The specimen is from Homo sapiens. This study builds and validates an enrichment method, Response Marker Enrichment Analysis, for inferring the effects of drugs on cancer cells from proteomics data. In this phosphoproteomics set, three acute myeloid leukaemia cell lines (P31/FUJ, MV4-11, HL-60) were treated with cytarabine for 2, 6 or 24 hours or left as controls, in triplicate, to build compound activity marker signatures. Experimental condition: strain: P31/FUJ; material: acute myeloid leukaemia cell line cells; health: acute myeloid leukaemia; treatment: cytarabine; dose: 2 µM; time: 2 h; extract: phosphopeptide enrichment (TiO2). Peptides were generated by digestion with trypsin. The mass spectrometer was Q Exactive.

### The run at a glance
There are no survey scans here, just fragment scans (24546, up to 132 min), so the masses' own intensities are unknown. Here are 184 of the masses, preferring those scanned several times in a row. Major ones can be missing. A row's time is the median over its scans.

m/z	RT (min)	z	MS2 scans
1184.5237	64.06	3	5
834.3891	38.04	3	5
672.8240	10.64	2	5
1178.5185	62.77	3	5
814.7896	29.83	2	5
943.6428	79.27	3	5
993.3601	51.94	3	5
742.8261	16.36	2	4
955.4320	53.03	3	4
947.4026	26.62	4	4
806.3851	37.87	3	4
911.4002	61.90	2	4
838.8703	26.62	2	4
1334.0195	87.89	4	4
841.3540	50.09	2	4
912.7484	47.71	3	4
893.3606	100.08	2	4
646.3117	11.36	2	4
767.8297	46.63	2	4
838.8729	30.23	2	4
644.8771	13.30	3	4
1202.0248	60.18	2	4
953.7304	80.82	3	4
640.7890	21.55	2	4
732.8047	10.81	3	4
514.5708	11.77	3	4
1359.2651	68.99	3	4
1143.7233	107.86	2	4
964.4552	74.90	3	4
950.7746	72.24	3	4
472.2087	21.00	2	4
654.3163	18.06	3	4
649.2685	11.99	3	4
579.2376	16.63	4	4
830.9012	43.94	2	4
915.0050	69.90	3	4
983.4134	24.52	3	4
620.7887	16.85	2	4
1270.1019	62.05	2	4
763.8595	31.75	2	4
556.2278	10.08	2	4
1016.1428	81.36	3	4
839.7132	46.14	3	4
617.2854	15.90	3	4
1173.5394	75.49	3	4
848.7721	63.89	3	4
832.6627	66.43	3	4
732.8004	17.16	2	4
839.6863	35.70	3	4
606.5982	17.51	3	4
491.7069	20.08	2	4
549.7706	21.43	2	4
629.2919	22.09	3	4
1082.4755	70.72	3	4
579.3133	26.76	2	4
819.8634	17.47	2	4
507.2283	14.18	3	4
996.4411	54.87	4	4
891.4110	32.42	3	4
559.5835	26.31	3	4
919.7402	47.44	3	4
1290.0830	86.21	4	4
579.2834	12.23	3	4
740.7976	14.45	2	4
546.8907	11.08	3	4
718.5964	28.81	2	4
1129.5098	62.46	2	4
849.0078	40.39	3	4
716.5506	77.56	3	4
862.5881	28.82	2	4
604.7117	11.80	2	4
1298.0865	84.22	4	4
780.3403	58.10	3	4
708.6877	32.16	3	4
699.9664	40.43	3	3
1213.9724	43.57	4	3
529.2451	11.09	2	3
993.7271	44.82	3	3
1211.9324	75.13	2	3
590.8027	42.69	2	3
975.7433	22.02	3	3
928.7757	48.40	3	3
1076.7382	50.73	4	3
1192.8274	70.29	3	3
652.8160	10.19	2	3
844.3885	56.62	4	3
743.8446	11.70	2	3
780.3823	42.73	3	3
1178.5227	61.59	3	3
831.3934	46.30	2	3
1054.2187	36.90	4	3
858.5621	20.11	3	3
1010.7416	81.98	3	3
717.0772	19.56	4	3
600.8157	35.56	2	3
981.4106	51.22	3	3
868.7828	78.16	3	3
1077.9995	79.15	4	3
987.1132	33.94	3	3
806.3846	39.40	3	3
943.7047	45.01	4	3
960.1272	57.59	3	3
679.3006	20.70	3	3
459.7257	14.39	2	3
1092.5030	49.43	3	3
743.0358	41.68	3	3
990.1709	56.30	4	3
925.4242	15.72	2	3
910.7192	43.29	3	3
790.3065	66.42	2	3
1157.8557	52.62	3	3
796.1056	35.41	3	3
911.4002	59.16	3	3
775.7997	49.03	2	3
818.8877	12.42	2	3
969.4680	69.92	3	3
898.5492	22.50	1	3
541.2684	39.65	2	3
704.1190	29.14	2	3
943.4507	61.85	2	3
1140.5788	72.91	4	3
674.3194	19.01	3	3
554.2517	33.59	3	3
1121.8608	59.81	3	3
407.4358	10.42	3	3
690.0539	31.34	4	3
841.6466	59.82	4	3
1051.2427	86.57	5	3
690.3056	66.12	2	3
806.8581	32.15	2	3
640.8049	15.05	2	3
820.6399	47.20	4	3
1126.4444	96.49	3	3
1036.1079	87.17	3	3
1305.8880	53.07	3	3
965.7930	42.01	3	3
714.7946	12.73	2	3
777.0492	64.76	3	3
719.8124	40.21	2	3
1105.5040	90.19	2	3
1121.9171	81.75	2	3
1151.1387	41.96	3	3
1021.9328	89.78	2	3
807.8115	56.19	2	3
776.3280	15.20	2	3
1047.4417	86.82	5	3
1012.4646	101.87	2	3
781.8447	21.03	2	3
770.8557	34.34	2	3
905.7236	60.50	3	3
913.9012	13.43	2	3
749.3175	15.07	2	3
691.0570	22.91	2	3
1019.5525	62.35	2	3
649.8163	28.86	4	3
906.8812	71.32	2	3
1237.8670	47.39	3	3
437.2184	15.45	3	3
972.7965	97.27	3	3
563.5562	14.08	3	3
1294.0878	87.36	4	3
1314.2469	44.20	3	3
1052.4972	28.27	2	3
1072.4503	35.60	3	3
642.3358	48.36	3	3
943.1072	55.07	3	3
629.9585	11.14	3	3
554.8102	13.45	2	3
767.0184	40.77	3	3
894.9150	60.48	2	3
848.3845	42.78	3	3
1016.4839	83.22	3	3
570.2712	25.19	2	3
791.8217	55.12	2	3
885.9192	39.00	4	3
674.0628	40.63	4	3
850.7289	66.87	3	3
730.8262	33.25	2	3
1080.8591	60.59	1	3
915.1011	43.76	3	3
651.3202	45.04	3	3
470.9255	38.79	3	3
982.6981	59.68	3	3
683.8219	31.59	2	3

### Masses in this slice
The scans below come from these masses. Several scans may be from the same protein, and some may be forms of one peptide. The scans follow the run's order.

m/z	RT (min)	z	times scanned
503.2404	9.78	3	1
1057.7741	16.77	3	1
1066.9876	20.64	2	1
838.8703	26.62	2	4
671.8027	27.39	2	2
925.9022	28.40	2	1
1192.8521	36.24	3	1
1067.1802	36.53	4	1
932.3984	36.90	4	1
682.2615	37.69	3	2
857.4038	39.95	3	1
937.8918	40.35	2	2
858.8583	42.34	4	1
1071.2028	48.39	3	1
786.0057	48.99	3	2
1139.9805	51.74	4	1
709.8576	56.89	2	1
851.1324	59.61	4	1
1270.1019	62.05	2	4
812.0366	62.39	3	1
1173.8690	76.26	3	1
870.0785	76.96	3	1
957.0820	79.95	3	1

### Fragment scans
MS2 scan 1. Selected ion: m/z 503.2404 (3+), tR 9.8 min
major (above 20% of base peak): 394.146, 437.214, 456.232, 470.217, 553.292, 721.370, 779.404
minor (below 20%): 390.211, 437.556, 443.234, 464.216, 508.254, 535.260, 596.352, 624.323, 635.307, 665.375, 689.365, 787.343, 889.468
Explained peaks: 456.232 y4 | 553.292 y5 | 624.323 y6 | 689.365 b7-H3PO4 | 721.370 y7 | 787.343 b7 | 889.468 y9
Peptide call: PES[Phospho]PKPAPAPGSHR
Estimated confidence: good
Source protein: Serine/arginine repetitive matrix protein 2 (SRRM2, Q9UQ35)

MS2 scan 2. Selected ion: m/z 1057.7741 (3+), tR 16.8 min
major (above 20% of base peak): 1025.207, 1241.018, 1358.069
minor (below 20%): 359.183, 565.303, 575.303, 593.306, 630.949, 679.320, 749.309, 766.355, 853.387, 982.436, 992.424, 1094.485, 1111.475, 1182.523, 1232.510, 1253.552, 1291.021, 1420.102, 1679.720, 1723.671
Explained peaks: 575.303 b6-H2O | 593.306 b6 | 679.320 y6 | 766.355 y7 | 853.387 y8 | 982.436 y9 | 1111.475 y10 | 1182.523 y11 | 1241.018 y24-H3PO4++ | 1253.552 y12 | 1358.069 y26-H3PO4++
Peptide call: GSLTPHPAAC[Carbamidomethyl]DKDGQTDS[Phospho]AAEESSSQETSK
Estimated confidence: tentative
Also possible: GSLTPHPAAC[Carbamidomethyl]DKDGQT[Phospho]DSAAEESSSQETSK (tentative)
The fragments leave the site open.
Source protein: Peregrin (BRPF1, P55201)

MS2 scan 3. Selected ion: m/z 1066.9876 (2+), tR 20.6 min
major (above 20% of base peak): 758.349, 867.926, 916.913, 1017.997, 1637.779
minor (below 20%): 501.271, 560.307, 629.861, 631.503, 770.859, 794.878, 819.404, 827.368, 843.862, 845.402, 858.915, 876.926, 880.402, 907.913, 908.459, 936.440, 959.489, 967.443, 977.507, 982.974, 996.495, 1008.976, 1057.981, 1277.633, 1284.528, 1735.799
Explained peaks: 501.271 y4 | 758.349 y6 | 819.404 y16-H3PO4++ | 827.368 y7-H3PO4 | 867.926 y17-H3PO4++ | 907.913 y17-H2O++ | 916.913 y17++ | 967.443 y18++ | 1017.997 prec-H3PO4++ | 1057.981 prec-H2O++ | 1277.633 b14-H3PO4 | 1284.528 y11 | 1637.779 y16-H3PO4 | 1735.799 y16
Peptide call: AQTPPGPSLSGSKS[Phospho]PC[Carbamidomethyl]PQEK
Estimated confidence: fair
Also possible: AQTPPGPSLSGS[Phospho]KSPC[Carbamidomethyl]PQEK (speculative)
The fragments leave the site open.
Source protein: Serine/arginine repetitive matrix protein 2 (SRRM2, Q9UQ35)

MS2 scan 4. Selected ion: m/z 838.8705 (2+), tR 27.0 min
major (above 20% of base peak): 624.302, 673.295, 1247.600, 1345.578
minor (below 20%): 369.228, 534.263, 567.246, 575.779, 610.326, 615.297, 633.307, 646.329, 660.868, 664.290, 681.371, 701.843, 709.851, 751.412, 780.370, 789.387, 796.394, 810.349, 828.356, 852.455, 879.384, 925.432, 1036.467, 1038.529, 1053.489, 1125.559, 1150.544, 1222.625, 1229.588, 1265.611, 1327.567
Explained peaks: 646.329 y12-H3PO4++ | 751.412 y7 | 828.356 b8-H3PO4 | 852.455 y8 | 1038.529 y9 | 1125.559 y10 | 1222.625 y11
Peptide call: SAES[Phospho]PSWTPAEHVAK
Estimated confidence: fair
Also possible: S[Phospho]AESPSWTPAEHVAK (speculative)
The fragments leave the site open.
Source protein: Origin recognition complex subunit 1 (ORC1, Q13415)

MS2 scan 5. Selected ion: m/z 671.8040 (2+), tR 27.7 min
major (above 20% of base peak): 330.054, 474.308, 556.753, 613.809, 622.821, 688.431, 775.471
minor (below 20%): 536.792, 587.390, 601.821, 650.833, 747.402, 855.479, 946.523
Explained peaks: 474.308 y4 | 536.792 y11-H3PO4++ | 587.390 y5 | 622.821 prec-H3PO4++ | 688.431 y6 | 775.471 y7 | 946.523 y9
Peptide call: DGGS[Phospho]GNSTIIVSR
Estimated confidence: firm
Source protein: E3 ubiquitin-protein ligase HUWE1 (HUWE1, Q7Z6Z7)

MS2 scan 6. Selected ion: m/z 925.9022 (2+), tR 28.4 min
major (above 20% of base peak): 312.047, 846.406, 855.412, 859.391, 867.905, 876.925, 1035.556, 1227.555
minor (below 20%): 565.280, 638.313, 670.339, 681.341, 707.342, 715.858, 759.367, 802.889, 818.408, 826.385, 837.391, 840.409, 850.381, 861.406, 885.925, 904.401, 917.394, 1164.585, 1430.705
Explained peaks: none
Peptide call: none found

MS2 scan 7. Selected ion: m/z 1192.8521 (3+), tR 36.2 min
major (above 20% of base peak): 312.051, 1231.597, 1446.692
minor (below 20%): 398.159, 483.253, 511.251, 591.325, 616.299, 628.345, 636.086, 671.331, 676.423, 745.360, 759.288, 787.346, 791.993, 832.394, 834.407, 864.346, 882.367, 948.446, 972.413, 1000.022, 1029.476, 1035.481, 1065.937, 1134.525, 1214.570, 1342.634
Explained peaks: 398.159 b4 | 483.253 a5 | 511.251 b5 | 591.325 y5 | 616.299 y11++ | 671.331 y12-H2O++ | 745.360 b7 | 832.394 b8 | 834.407 y7 | 948.446 y8 | 1029.476 b10-H3PO4 | 1035.481 y9 | 1134.525 y10 | 1214.570 y11-NH3 | 1231.597 y11 | 1342.634 y12-NH3 | 1446.692 y13
Peptide call: PNEGIPHSS[Phospho]QTQEQDC[Carbamidomethyl]LQSQPVSNNEEMAIK at M+1
Estimated confidence: tentative
Also possible: PNEGIPHSSQT[Phospho]QEQDC[Carbamidomethyl]LQSQPVSNNEEMAIK at M+1 (speculative); PNEGIPHS[Phospho]SQTQEQDC[Carbamidomethyl]LQSQPVSNNEEMAIK at M+1 (speculative)
The fragments leave the site open.
Source protein: DNA excision repair protein ERCC-6 (ERCC6, Q03468), if the peptide is right

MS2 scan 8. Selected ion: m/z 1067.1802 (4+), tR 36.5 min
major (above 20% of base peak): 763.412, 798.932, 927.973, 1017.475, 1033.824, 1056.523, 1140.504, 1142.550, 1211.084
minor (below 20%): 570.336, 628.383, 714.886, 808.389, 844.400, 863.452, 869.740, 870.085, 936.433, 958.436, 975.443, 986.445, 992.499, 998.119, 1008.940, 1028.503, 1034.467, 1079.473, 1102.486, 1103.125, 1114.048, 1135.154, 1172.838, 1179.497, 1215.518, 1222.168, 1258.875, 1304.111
Explained peaks: 570.336 y6 | 714.886 y15++ | 763.412 y16++ | 798.932 y17++ | 863.452 y18++ | 869.740 y27+++ | 927.973 y19++ | 936.433 y29+++ | 992.499 y20++ | 1056.523 y22++ | 1114.048 y23++ | 1142.550 y24++ | 1211.084 y25++ | 1304.111 y27++
Peptide call: YLEEDNS[Phospho]DES[Phospho]DAEGEHGDGAEEEAPPAGPRPGPEPAGLGR at M+2
Estimated confidence: fair
Also possible: Y[Phospho]LEEDNS[Phospho]DESDAEGEHGDGAEEEAPPAGPRPGPEPAGLGR at M+2 (speculative); Y[Phospho]LEEDNSDES[Phospho]DAEGEHGDGAEEEAPPAGPRPGPEPAGLGR at M+2 (speculative)
The fragments leave the site open.
Source protein: Protein unc-93 homolog B1 (UNC93B1, Q9H1C4)

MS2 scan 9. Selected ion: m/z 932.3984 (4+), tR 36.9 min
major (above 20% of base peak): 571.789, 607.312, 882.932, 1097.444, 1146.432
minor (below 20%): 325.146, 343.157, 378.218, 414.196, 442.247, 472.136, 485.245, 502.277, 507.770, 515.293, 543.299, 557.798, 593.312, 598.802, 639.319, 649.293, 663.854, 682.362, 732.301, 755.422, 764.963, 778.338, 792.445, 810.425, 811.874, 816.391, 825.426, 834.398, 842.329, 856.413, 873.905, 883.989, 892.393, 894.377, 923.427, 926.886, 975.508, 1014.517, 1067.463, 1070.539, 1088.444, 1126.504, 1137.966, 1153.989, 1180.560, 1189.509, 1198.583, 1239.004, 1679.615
Explained peaks: none
Peptide call: no confident match

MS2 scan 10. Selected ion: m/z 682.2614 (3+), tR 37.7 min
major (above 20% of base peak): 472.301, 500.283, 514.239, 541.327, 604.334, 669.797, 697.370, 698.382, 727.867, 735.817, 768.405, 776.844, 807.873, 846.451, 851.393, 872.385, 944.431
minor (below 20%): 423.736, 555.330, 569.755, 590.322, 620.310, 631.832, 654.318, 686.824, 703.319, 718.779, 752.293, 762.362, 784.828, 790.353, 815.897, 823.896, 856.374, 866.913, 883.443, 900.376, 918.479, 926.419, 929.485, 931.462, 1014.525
Explained peaks: 500.283 y4 | 698.382 y6 | 703.319 y12-H3PO4++ | 752.293 y12++ | 776.844 y13-H3PO4++ | 900.376 y15-H3PO4++
Peptide call: M[Oxidation]SC[Carbamidomethyl]FSRPS[Phospho]MS[Phospho]PTPLDR
Estimated confidence: tentative
Also possible: M[Oxidation]SC[Carbamidomethyl]FS[Phospho]RPSMS[Phospho]PTPLDR (tentative)
The fragments leave the site open.
Source protein: Serine/arginine repetitive matrix protein 2 (SRRM2, Q9UQ35)

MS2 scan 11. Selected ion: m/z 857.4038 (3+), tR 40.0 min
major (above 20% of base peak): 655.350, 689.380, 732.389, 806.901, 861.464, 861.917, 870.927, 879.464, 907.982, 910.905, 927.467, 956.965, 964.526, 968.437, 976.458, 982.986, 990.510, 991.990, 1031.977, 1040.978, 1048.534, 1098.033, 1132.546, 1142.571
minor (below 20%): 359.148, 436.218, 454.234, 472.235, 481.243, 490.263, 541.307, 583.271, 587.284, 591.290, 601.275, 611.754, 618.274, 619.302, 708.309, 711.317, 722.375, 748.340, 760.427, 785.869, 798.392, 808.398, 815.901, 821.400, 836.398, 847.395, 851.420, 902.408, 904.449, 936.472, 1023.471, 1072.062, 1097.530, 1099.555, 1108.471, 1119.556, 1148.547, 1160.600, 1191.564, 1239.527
Explained peaks: 472.235 b5-H2O | 490.263 y4 | 601.275 b6-H2O | 619.302 b6 | 711.317 b13-NH3++ | 732.389 b7 | 806.901 y15-H3PO4++ | 870.927 b17-H3PO4++ | 910.905 b17-H2O++ | 927.467 b18-H3PO4++ | 976.458 b18++ | 991.990 b19-H3PO4++ | 1031.977 b19-H2O++ | 1040.978 b19++ | 1048.534 y19-H3PO4++ | 1097.530 y19++ | 1098.033 y19++ isotope | 1132.546 y10 | 1142.571 y21-H3PO4++ | 1191.564 y21++
Peptide call: STSTLEIQPSRAS[Phospho]PTSDIESVER
Estimated confidence: fair
Also possible: STSTLEIQPS[Phospho]RASPTSDIESVER (speculative)
The fragments leave the site open.
Source protein: DDB1- and CUL4-associated factor 5 (DCAF5, Q96JK2)

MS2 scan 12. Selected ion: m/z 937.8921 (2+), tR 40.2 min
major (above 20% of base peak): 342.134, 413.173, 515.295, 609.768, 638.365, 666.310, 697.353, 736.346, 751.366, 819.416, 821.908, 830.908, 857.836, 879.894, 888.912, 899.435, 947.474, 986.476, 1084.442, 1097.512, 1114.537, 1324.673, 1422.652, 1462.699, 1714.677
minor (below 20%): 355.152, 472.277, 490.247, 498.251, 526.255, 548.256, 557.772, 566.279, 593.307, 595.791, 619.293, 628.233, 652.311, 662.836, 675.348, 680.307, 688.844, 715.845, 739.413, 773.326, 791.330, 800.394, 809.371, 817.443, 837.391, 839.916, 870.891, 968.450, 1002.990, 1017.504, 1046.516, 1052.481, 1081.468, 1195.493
Explained peaks: 557.772 y10-H3PO4++ | 638.365 y6-H3PO4 | 662.836 y12-H3PO4++ | 736.346 y6 | 739.413 y7-H3PO4 | 773.326 b7-H2O | 791.330 b7 | 837.391 y7 | 888.912 prec-H3PO4++ | 899.435 y8-H3PO4 | 986.476 y9-H3PO4 | 1084.442 y9 | 1114.537 y10-H3PO4 | 1195.493 y10-NH3 | 1324.673 y12-H3PO4 | 1422.652 y12
Peptide call: TPSS[Phospho]PLQSC[Carbamidomethyl]TPSLS[Phospho]PR
Estimated confidence: tentative
Also possible: T[Phospho]PSSPLQSC[Carbamidomethyl]TPSLS[Phospho]PR (speculative); TPSS[Phospho]PLQSC[Carbamidomethyl]TPS[Phospho]LSPR (speculative); TPS[Phospho]SPLQSC[Carbamidomethyl]TPSLS[Phospho]PR (speculative)
The fragments leave the site open.
Source protein: Adrenocortical dysplasia protein homolog (ACD, Q96AP0), if the peptide is right

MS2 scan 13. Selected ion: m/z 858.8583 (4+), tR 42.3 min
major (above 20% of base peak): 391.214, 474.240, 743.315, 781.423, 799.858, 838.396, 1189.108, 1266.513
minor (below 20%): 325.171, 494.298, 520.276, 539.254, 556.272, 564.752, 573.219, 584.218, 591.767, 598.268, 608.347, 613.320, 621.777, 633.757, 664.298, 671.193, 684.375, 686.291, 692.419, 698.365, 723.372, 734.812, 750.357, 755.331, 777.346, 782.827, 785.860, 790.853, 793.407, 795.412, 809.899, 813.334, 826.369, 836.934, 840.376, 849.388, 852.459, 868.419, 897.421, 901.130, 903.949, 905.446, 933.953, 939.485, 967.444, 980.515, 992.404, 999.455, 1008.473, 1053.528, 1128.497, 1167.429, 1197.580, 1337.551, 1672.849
Explained peaks: 494.298 y4 | 539.254 b5 | 564.752 b10++ | 608.347 y5 | 621.777 b11++ | 633.757 y11-H3PO4++ | 686.291 b12++ | 723.372 y6 | 734.812 b13-NH3++ | 743.315 b13++ | 790.853 b14-H2O++ | 799.858 b14++ | 838.396 y7 | 840.376 b15-H2O++ | 849.388 b15++ | 868.419 b8 | 967.444 y8 | 999.455 b9 | 1128.497 b10 | 1266.513 y11-H3PO4 | 1337.551 y12-H3PO4
Peptide call: SKEGHSLEMENENLVENGADS[Phospho]DEDDNSFLK
Estimated confidence: firm
Source protein: LIM domain and actin-binding protein 1 (LIMA1, Q9UHB6)

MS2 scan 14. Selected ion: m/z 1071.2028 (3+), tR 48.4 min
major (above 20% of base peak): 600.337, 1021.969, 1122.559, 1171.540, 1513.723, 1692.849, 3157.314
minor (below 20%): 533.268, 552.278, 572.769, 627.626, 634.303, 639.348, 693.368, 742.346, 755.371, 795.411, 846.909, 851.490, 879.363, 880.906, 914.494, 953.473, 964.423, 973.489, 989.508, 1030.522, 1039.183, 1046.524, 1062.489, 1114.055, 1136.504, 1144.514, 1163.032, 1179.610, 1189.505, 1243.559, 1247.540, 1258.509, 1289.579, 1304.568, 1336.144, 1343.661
Explained peaks: 572.769 y11++ | 742.346 y7 | 846.909 y17++ | 851.490 b8-H2O | 1030.522 y21-H3PO4++ | 1122.559 y23-H3PO4++ | 1144.514 y11 | 1163.032 y23-NH3++ | 1171.540 y23++ | 1243.559 y12 | 1692.849 y17
Peptide call: LVNTLNTIPSLGQS[Phospho]PGPVVVSNNSSAHGSQR at M+1
Estimated confidence: tentative
Source protein: Pogo transposable element with ZNF domain (POGZ, Q7Z3K3), if the peptide is right

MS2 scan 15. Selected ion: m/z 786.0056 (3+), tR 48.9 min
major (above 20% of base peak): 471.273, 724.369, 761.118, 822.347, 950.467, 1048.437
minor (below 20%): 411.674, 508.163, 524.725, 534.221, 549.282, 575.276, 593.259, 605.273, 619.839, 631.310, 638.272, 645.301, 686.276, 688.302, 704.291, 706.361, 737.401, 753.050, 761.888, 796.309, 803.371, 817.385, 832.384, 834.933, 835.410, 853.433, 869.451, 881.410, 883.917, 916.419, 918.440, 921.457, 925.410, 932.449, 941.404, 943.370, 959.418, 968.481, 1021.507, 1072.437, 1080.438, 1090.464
Explained peaks: 411.674 y8++ | 471.273 y5 | 508.163 b5 | 524.725 y10++ | 605.273 int. PASMFA | 638.272 y6 | 686.276 b7-H2O | 704.291 b7 | 724.369 y8-H3PO4 | 822.347 y8 | 853.433 y9-H3PO4 | 916.419 y18-NH3++ | 941.404 b10-H2O | 950.467 y10-H3PO4 | 959.418 b10 | 1021.507 y11-H3PO4 | 1048.437 y10 | 1072.437 b11-H2O | 1090.464 b11
Peptide call: SAM[Oxidation]DSPVPASMFAPEPSS[Phospho]PGAAR
Estimated confidence: good
Also possible: SAM[Oxidation]DSPVPASMFAPEPS[Phospho]SPGAAR (speculative)
The fragments leave the site open.
Source protein: GTP-binding protein 1 (GTPBP1, O00178)

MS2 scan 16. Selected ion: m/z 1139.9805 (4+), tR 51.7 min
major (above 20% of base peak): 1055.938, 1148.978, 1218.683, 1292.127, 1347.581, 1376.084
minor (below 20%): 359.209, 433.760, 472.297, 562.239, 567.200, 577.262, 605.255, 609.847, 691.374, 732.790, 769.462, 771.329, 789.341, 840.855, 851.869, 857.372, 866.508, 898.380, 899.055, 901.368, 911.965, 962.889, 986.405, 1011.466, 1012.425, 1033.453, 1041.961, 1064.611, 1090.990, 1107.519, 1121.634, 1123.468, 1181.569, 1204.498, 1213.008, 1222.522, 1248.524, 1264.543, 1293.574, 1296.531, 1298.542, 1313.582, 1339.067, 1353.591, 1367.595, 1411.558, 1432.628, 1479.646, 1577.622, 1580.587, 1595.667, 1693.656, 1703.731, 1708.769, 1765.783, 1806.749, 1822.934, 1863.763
Explained peaks: 562.239 y8++ | 840.855 y13++ | 857.372 y6 | 962.889 y15++ | 986.405 y7 | 1012.425 y16++ | 1055.938 y17++ | 1123.468 y8 | 1148.978 y18++ | 1204.498 y19-NH3++ | 1213.008 y19++ | 1248.524 y20++ | 1293.574 y10 | 1339.067 y22-NH3++ | 1347.581 y22++ | 1376.084 y23++ | 1432.628 y24++ | 1580.587 b14 | 1595.667 b15-H3PO4 | 1693.656 b15 | 1708.769 b16-H3PO4 | 1765.783 b17-H3PO4 | 1806.749 b16 | 1863.763 b17
Peptide call: [Acetyl]-AEASS[Phospho]DPGAEEREELLGPTAQWSVEDEEEAVHEQC[Carbamidomethyl]QHER
Estimated confidence: tentative
Also possible: [Acetyl]-AEAS[Phospho]SDPGAEEREELLGPTAQWSVEDEEEAVHEQC[Carbamidomethyl]QHER (tentative)
The fragments leave the site open.
Source protein: Lymphocyte-specific protein 1 (LSP1, P33241)

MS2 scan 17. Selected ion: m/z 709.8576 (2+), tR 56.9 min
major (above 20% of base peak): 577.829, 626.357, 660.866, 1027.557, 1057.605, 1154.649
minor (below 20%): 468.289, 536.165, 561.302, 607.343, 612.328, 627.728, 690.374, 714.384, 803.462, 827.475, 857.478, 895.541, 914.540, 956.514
Explained peaks: 577.829 y10++ | 607.343 y5 | 626.357 y11++ | 660.866 prec-H3PO4++ | 714.384 b7-H3PO4 | 827.475 b8-H3PO4 | 857.478 y7 | 956.514 b9-H3PO4 | 1027.557 b10-H3PO4 | 1057.605 y9 | 1154.649 y10
Peptide call: S[Phospho]PPSLHLLEAFK
Estimated confidence: firm
Source protein: Centriole and centriolar satellite protein OFD1 (OFD1, O75665)

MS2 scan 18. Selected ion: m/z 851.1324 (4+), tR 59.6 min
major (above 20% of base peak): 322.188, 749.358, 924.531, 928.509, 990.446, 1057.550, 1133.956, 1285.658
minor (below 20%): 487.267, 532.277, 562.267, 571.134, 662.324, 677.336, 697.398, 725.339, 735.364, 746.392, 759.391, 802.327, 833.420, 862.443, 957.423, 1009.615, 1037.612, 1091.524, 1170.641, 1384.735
Explained peaks: none
Peptide call: none found
Part of the spectrum fits: AVFVDLEPTVIDEVR [z=2] - 532.277 b5 | 928.509 y8 | 1057.550 y9 | 1170.641 y10 | 1285.658 y11 | 1384.735 y12

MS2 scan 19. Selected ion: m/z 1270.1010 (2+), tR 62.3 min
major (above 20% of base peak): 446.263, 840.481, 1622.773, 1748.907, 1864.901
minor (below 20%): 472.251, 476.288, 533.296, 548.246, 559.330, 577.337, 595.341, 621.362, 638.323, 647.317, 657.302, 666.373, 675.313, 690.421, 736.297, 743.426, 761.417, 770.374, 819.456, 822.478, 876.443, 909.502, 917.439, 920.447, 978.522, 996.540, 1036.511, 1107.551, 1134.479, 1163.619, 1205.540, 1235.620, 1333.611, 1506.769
Explained peaks: 446.263 y4 | 533.296 y5 | 577.337 b6-H3PO4 | 647.317 a6 | 657.302 b6-H2O | 675.313 b6 | 690.421 b7-H3PO4 | 743.426 y7 | 819.456 b8-H3PO4 | 822.478 y8-H2O | 840.481 y8 | 909.502 y9-H3PO4 | 917.439 b8 | 996.540 y10-H3PO4 | 1205.540 y11-NH3 | 1333.611 y12-H2O | 1622.773 y15 | 1864.901 y17
Peptide call: TPS[Phospho]PLVLEGTIEQSS[Phospho]PPLSPTTK
Estimated confidence: tentative
Also possible: T[Phospho]PSPLVLEGTIEQSS[Phospho]PPLSPTTK (speculative); TPS[Phospho]PLVLEGTIEQS[Phospho]SPPLSPTTK (speculative)
The fragments leave the site open.
Source protein: Lymphocyte-specific protein 1 (LSP1, P33241)

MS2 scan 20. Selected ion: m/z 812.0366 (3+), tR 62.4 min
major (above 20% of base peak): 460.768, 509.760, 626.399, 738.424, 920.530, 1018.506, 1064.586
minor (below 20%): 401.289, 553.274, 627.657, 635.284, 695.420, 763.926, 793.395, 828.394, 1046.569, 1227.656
Explained peaks: 401.289 y3 | 460.768 y8-H3PO4++ | 509.760 y8++ | 553.274 y9++ | 626.399 y5 | 635.284 b6 | 695.420 y6-H3PO4 | 793.395 y6 | 920.530 y8-H3PO4 | 1018.506 y8 | 1064.586 y10-H3PO4 | 1227.656 y11-H3PO4
Peptide call: MAGIFDVNTC[Carbamidomethyl]YGSPQS[Phospho]PQLIR
Estimated confidence: good
Source protein: Nucleoporin NDC1 (NDC1, Q9BTX1)

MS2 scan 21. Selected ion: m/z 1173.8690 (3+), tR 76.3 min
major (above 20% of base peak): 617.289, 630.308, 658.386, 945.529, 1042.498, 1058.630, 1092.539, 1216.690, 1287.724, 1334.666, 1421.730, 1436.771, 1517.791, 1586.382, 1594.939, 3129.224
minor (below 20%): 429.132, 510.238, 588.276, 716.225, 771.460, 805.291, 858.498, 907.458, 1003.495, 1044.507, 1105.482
Explained peaks: 429.132 b4-H3PO4 | 658.386 y6 | 771.460 y7 | 858.498 y8 | 945.529 y9 | 1058.630 y10 | 1216.690 y12 | 1287.724 y13
Peptide call: S[Phospho]DDELLDDFFHDQSTATSQAGTLSSIPTALTR
Estimated confidence: speculative
Also possible: SDDELLDDFFHDQSTATS[Phospho]QAGTLSSIPTALTR (speculative); SDDELLDDFFHDQSTAT[Phospho]SQAGTLSSIPTALTR (speculative); SDDELLDDFFHDQS[Phospho]TATSQAGTLSSIPTALTR (speculative)
The fragments leave the site open.
Source protein: E3 ubiquitin-protein ligase HUWE1 (HUWE1, Q7Z6Z7), if the peptide is right

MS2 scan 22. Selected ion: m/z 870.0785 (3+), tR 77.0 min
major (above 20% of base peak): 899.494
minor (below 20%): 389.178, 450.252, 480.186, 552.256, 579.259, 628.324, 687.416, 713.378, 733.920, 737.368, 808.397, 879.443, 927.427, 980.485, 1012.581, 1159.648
Explained peaks: 450.252 y8++ | 687.416 y6 | 733.920 y13++ | 899.494 y8 | 1012.581 y9 | 1159.648 y10
Peptide call: S[Phospho]S[Phospho]KSFSLDEPPLFIPDNIATIR at M+1
Estimated confidence: speculative
Also possible: S[Phospho]SKS[Phospho]FSLDEPPLFIPDNIATIR at M+1 (speculative); S[Phospho]SKSFS[Phospho]LDEPPLFIPDNIATIR at M+1 (speculative); SS[Phospho]KSFS[Phospho]LDEPPLFIPDNIATIR at M+1 (speculative)
The fragments leave the site open.
Source protein: PHD finger protein 3 (PHF3, Q92576), if the peptide is right

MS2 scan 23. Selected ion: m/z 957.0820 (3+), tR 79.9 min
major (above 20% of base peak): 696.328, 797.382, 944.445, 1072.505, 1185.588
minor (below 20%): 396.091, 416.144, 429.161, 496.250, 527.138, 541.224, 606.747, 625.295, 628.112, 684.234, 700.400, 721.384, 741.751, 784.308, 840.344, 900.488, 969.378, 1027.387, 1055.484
Explained peaks: 416.144 int. NEGD | 496.250 y4 | 541.224 int. PENAE | 625.295 y5 | 696.328 y6 | 797.382 y7 | 944.445 y8 | 1055.484 y9-NH3 | 1072.505 y9 | 1185.588 y10
Peptide call: S[Phospho]PMM[Oxidation]PENAENEGDALLQFTAEFSSR at M+2
Estimated confidence: tentative
Also possible: S[Phospho]PM[Oxidation]MPENAENEGDALLQFTAEFSSR at M+2 (speculative); S[Phospho]PM[Oxidation]MPEN[Deamidated]AENEGDALLQFTAEFSSR at M+1 (speculative)
Source protein: FAS-associated factor 1 (FAF1, Q9UNN5)

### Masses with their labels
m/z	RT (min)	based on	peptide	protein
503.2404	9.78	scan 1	PES[Phospho]PKPAPAPGSHR	SRRM2
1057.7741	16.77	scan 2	GSLTPHPAAC[Carbamidomethyl]DKDGQTDS[Phospho]AAEESSSQETSK (site uncertain)	BRPF1
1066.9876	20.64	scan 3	AQTPPGPSLSGSKS[Phospho]PC[Carbamidomethyl]PQEK (site uncertain)	SRRM2
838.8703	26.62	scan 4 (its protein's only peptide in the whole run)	SAES[Phospho]PSWTPAEHVAK (site uncertain)	ORC1 (rests on one peptide)
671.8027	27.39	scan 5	DGGS[Phospho]GNSTIIVSR	HUWE1
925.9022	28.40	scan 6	no label	-
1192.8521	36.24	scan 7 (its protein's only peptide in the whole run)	PNEGIPHSS[Phospho]QTQEQDC[Carbamidomethyl]LQSQPVSNNEEMAIK at M+1 (uncertain)	ERCC6, if the peptide is right (rests on one peptide)
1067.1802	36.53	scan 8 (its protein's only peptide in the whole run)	YLEEDNS[Phospho]DES[Phospho]DAEGEHGDGAEEEAPPAGPRPGPEPAGLGR at M+2 (site uncertain)	UNC93B1 (rests on one peptide)
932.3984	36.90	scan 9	no label	-
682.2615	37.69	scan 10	M[Oxidation]SC[Carbamidomethyl]FSRPS[Phospho]MS[Phospho]PTPLDR (site uncertain)	SRRM2
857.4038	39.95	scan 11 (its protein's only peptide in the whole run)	STSTLEIQPSRAS[Phospho]PTSDIESVER (site uncertain)	DCAF5 (rests on one peptide)
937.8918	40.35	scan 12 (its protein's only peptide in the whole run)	TPSS[Phospho]PLQSC[Carbamidomethyl]TPSLS[Phospho]PR (only a guess)	ACD, if the peptide is right (rests on one peptide)
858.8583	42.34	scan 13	SKEGHSLEMENENLVENGADS[Phospho]DEDDNSFLK	LIMA1
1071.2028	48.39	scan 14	LVNTLNTIPSLGQS[Phospho]PGPVVVSNNSSAHGSQR at M+1 (uncertain)	POGZ, if the peptide is right
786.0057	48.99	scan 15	SAM[Oxidation]DSPVPASMFAPEPSS[Phospho]PGAAR (site uncertain)	GTPBP1
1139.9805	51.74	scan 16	[Acetyl]-AEASS[Phospho]DPGAEEREELLGPTAQWSVEDEEEAVHEQC[Carbamidomethyl]QHER (site uncertain)	LSP1
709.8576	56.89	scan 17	S[Phospho]PPSLHLLEAFK	OFD1
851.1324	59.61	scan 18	no label	-
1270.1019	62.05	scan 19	TPS[Phospho]PLVLEGTIEQSS[Phospho]PPLSPTTK (site uncertain)	LSP1
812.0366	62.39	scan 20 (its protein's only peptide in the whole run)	MAGIFDVNTC[Carbamidomethyl]YGSPQS[Phospho]PQLIR	NDC1 (rests on one peptide)
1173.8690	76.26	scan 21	S[Phospho]DDELLDDFFHDQSTATSQAGTLSSIPTALTR (only a guess)	HUWE1, if the peptide is right
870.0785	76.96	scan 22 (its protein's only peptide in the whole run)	S[Phospho]S[Phospho]KSFSLDEPPLFIPDNIATIR at M+1 (only a guess)	PHF3, if the peptide is right (rests on one peptide)
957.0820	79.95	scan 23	S[Phospho]PMM[Oxidation]PENAENEGDALLQFTAEFSSR at M+2 (modification uncertain)	FAF1

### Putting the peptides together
- Scans 1, 3 and 10: 3 peptides of Serine/arginine repetitive matrix protein 2 (SRRM2, Q9UQ35). These scans cover residues 438-451, 1001-1020 and 2114-2129 of its 2752 residues.
- Scans 16 and 19: 2 peptides of Lymphocyte-specific protein 1 (LSP1, P33241). These scans cover residues 2-40 and 175-197 of its 339 residues.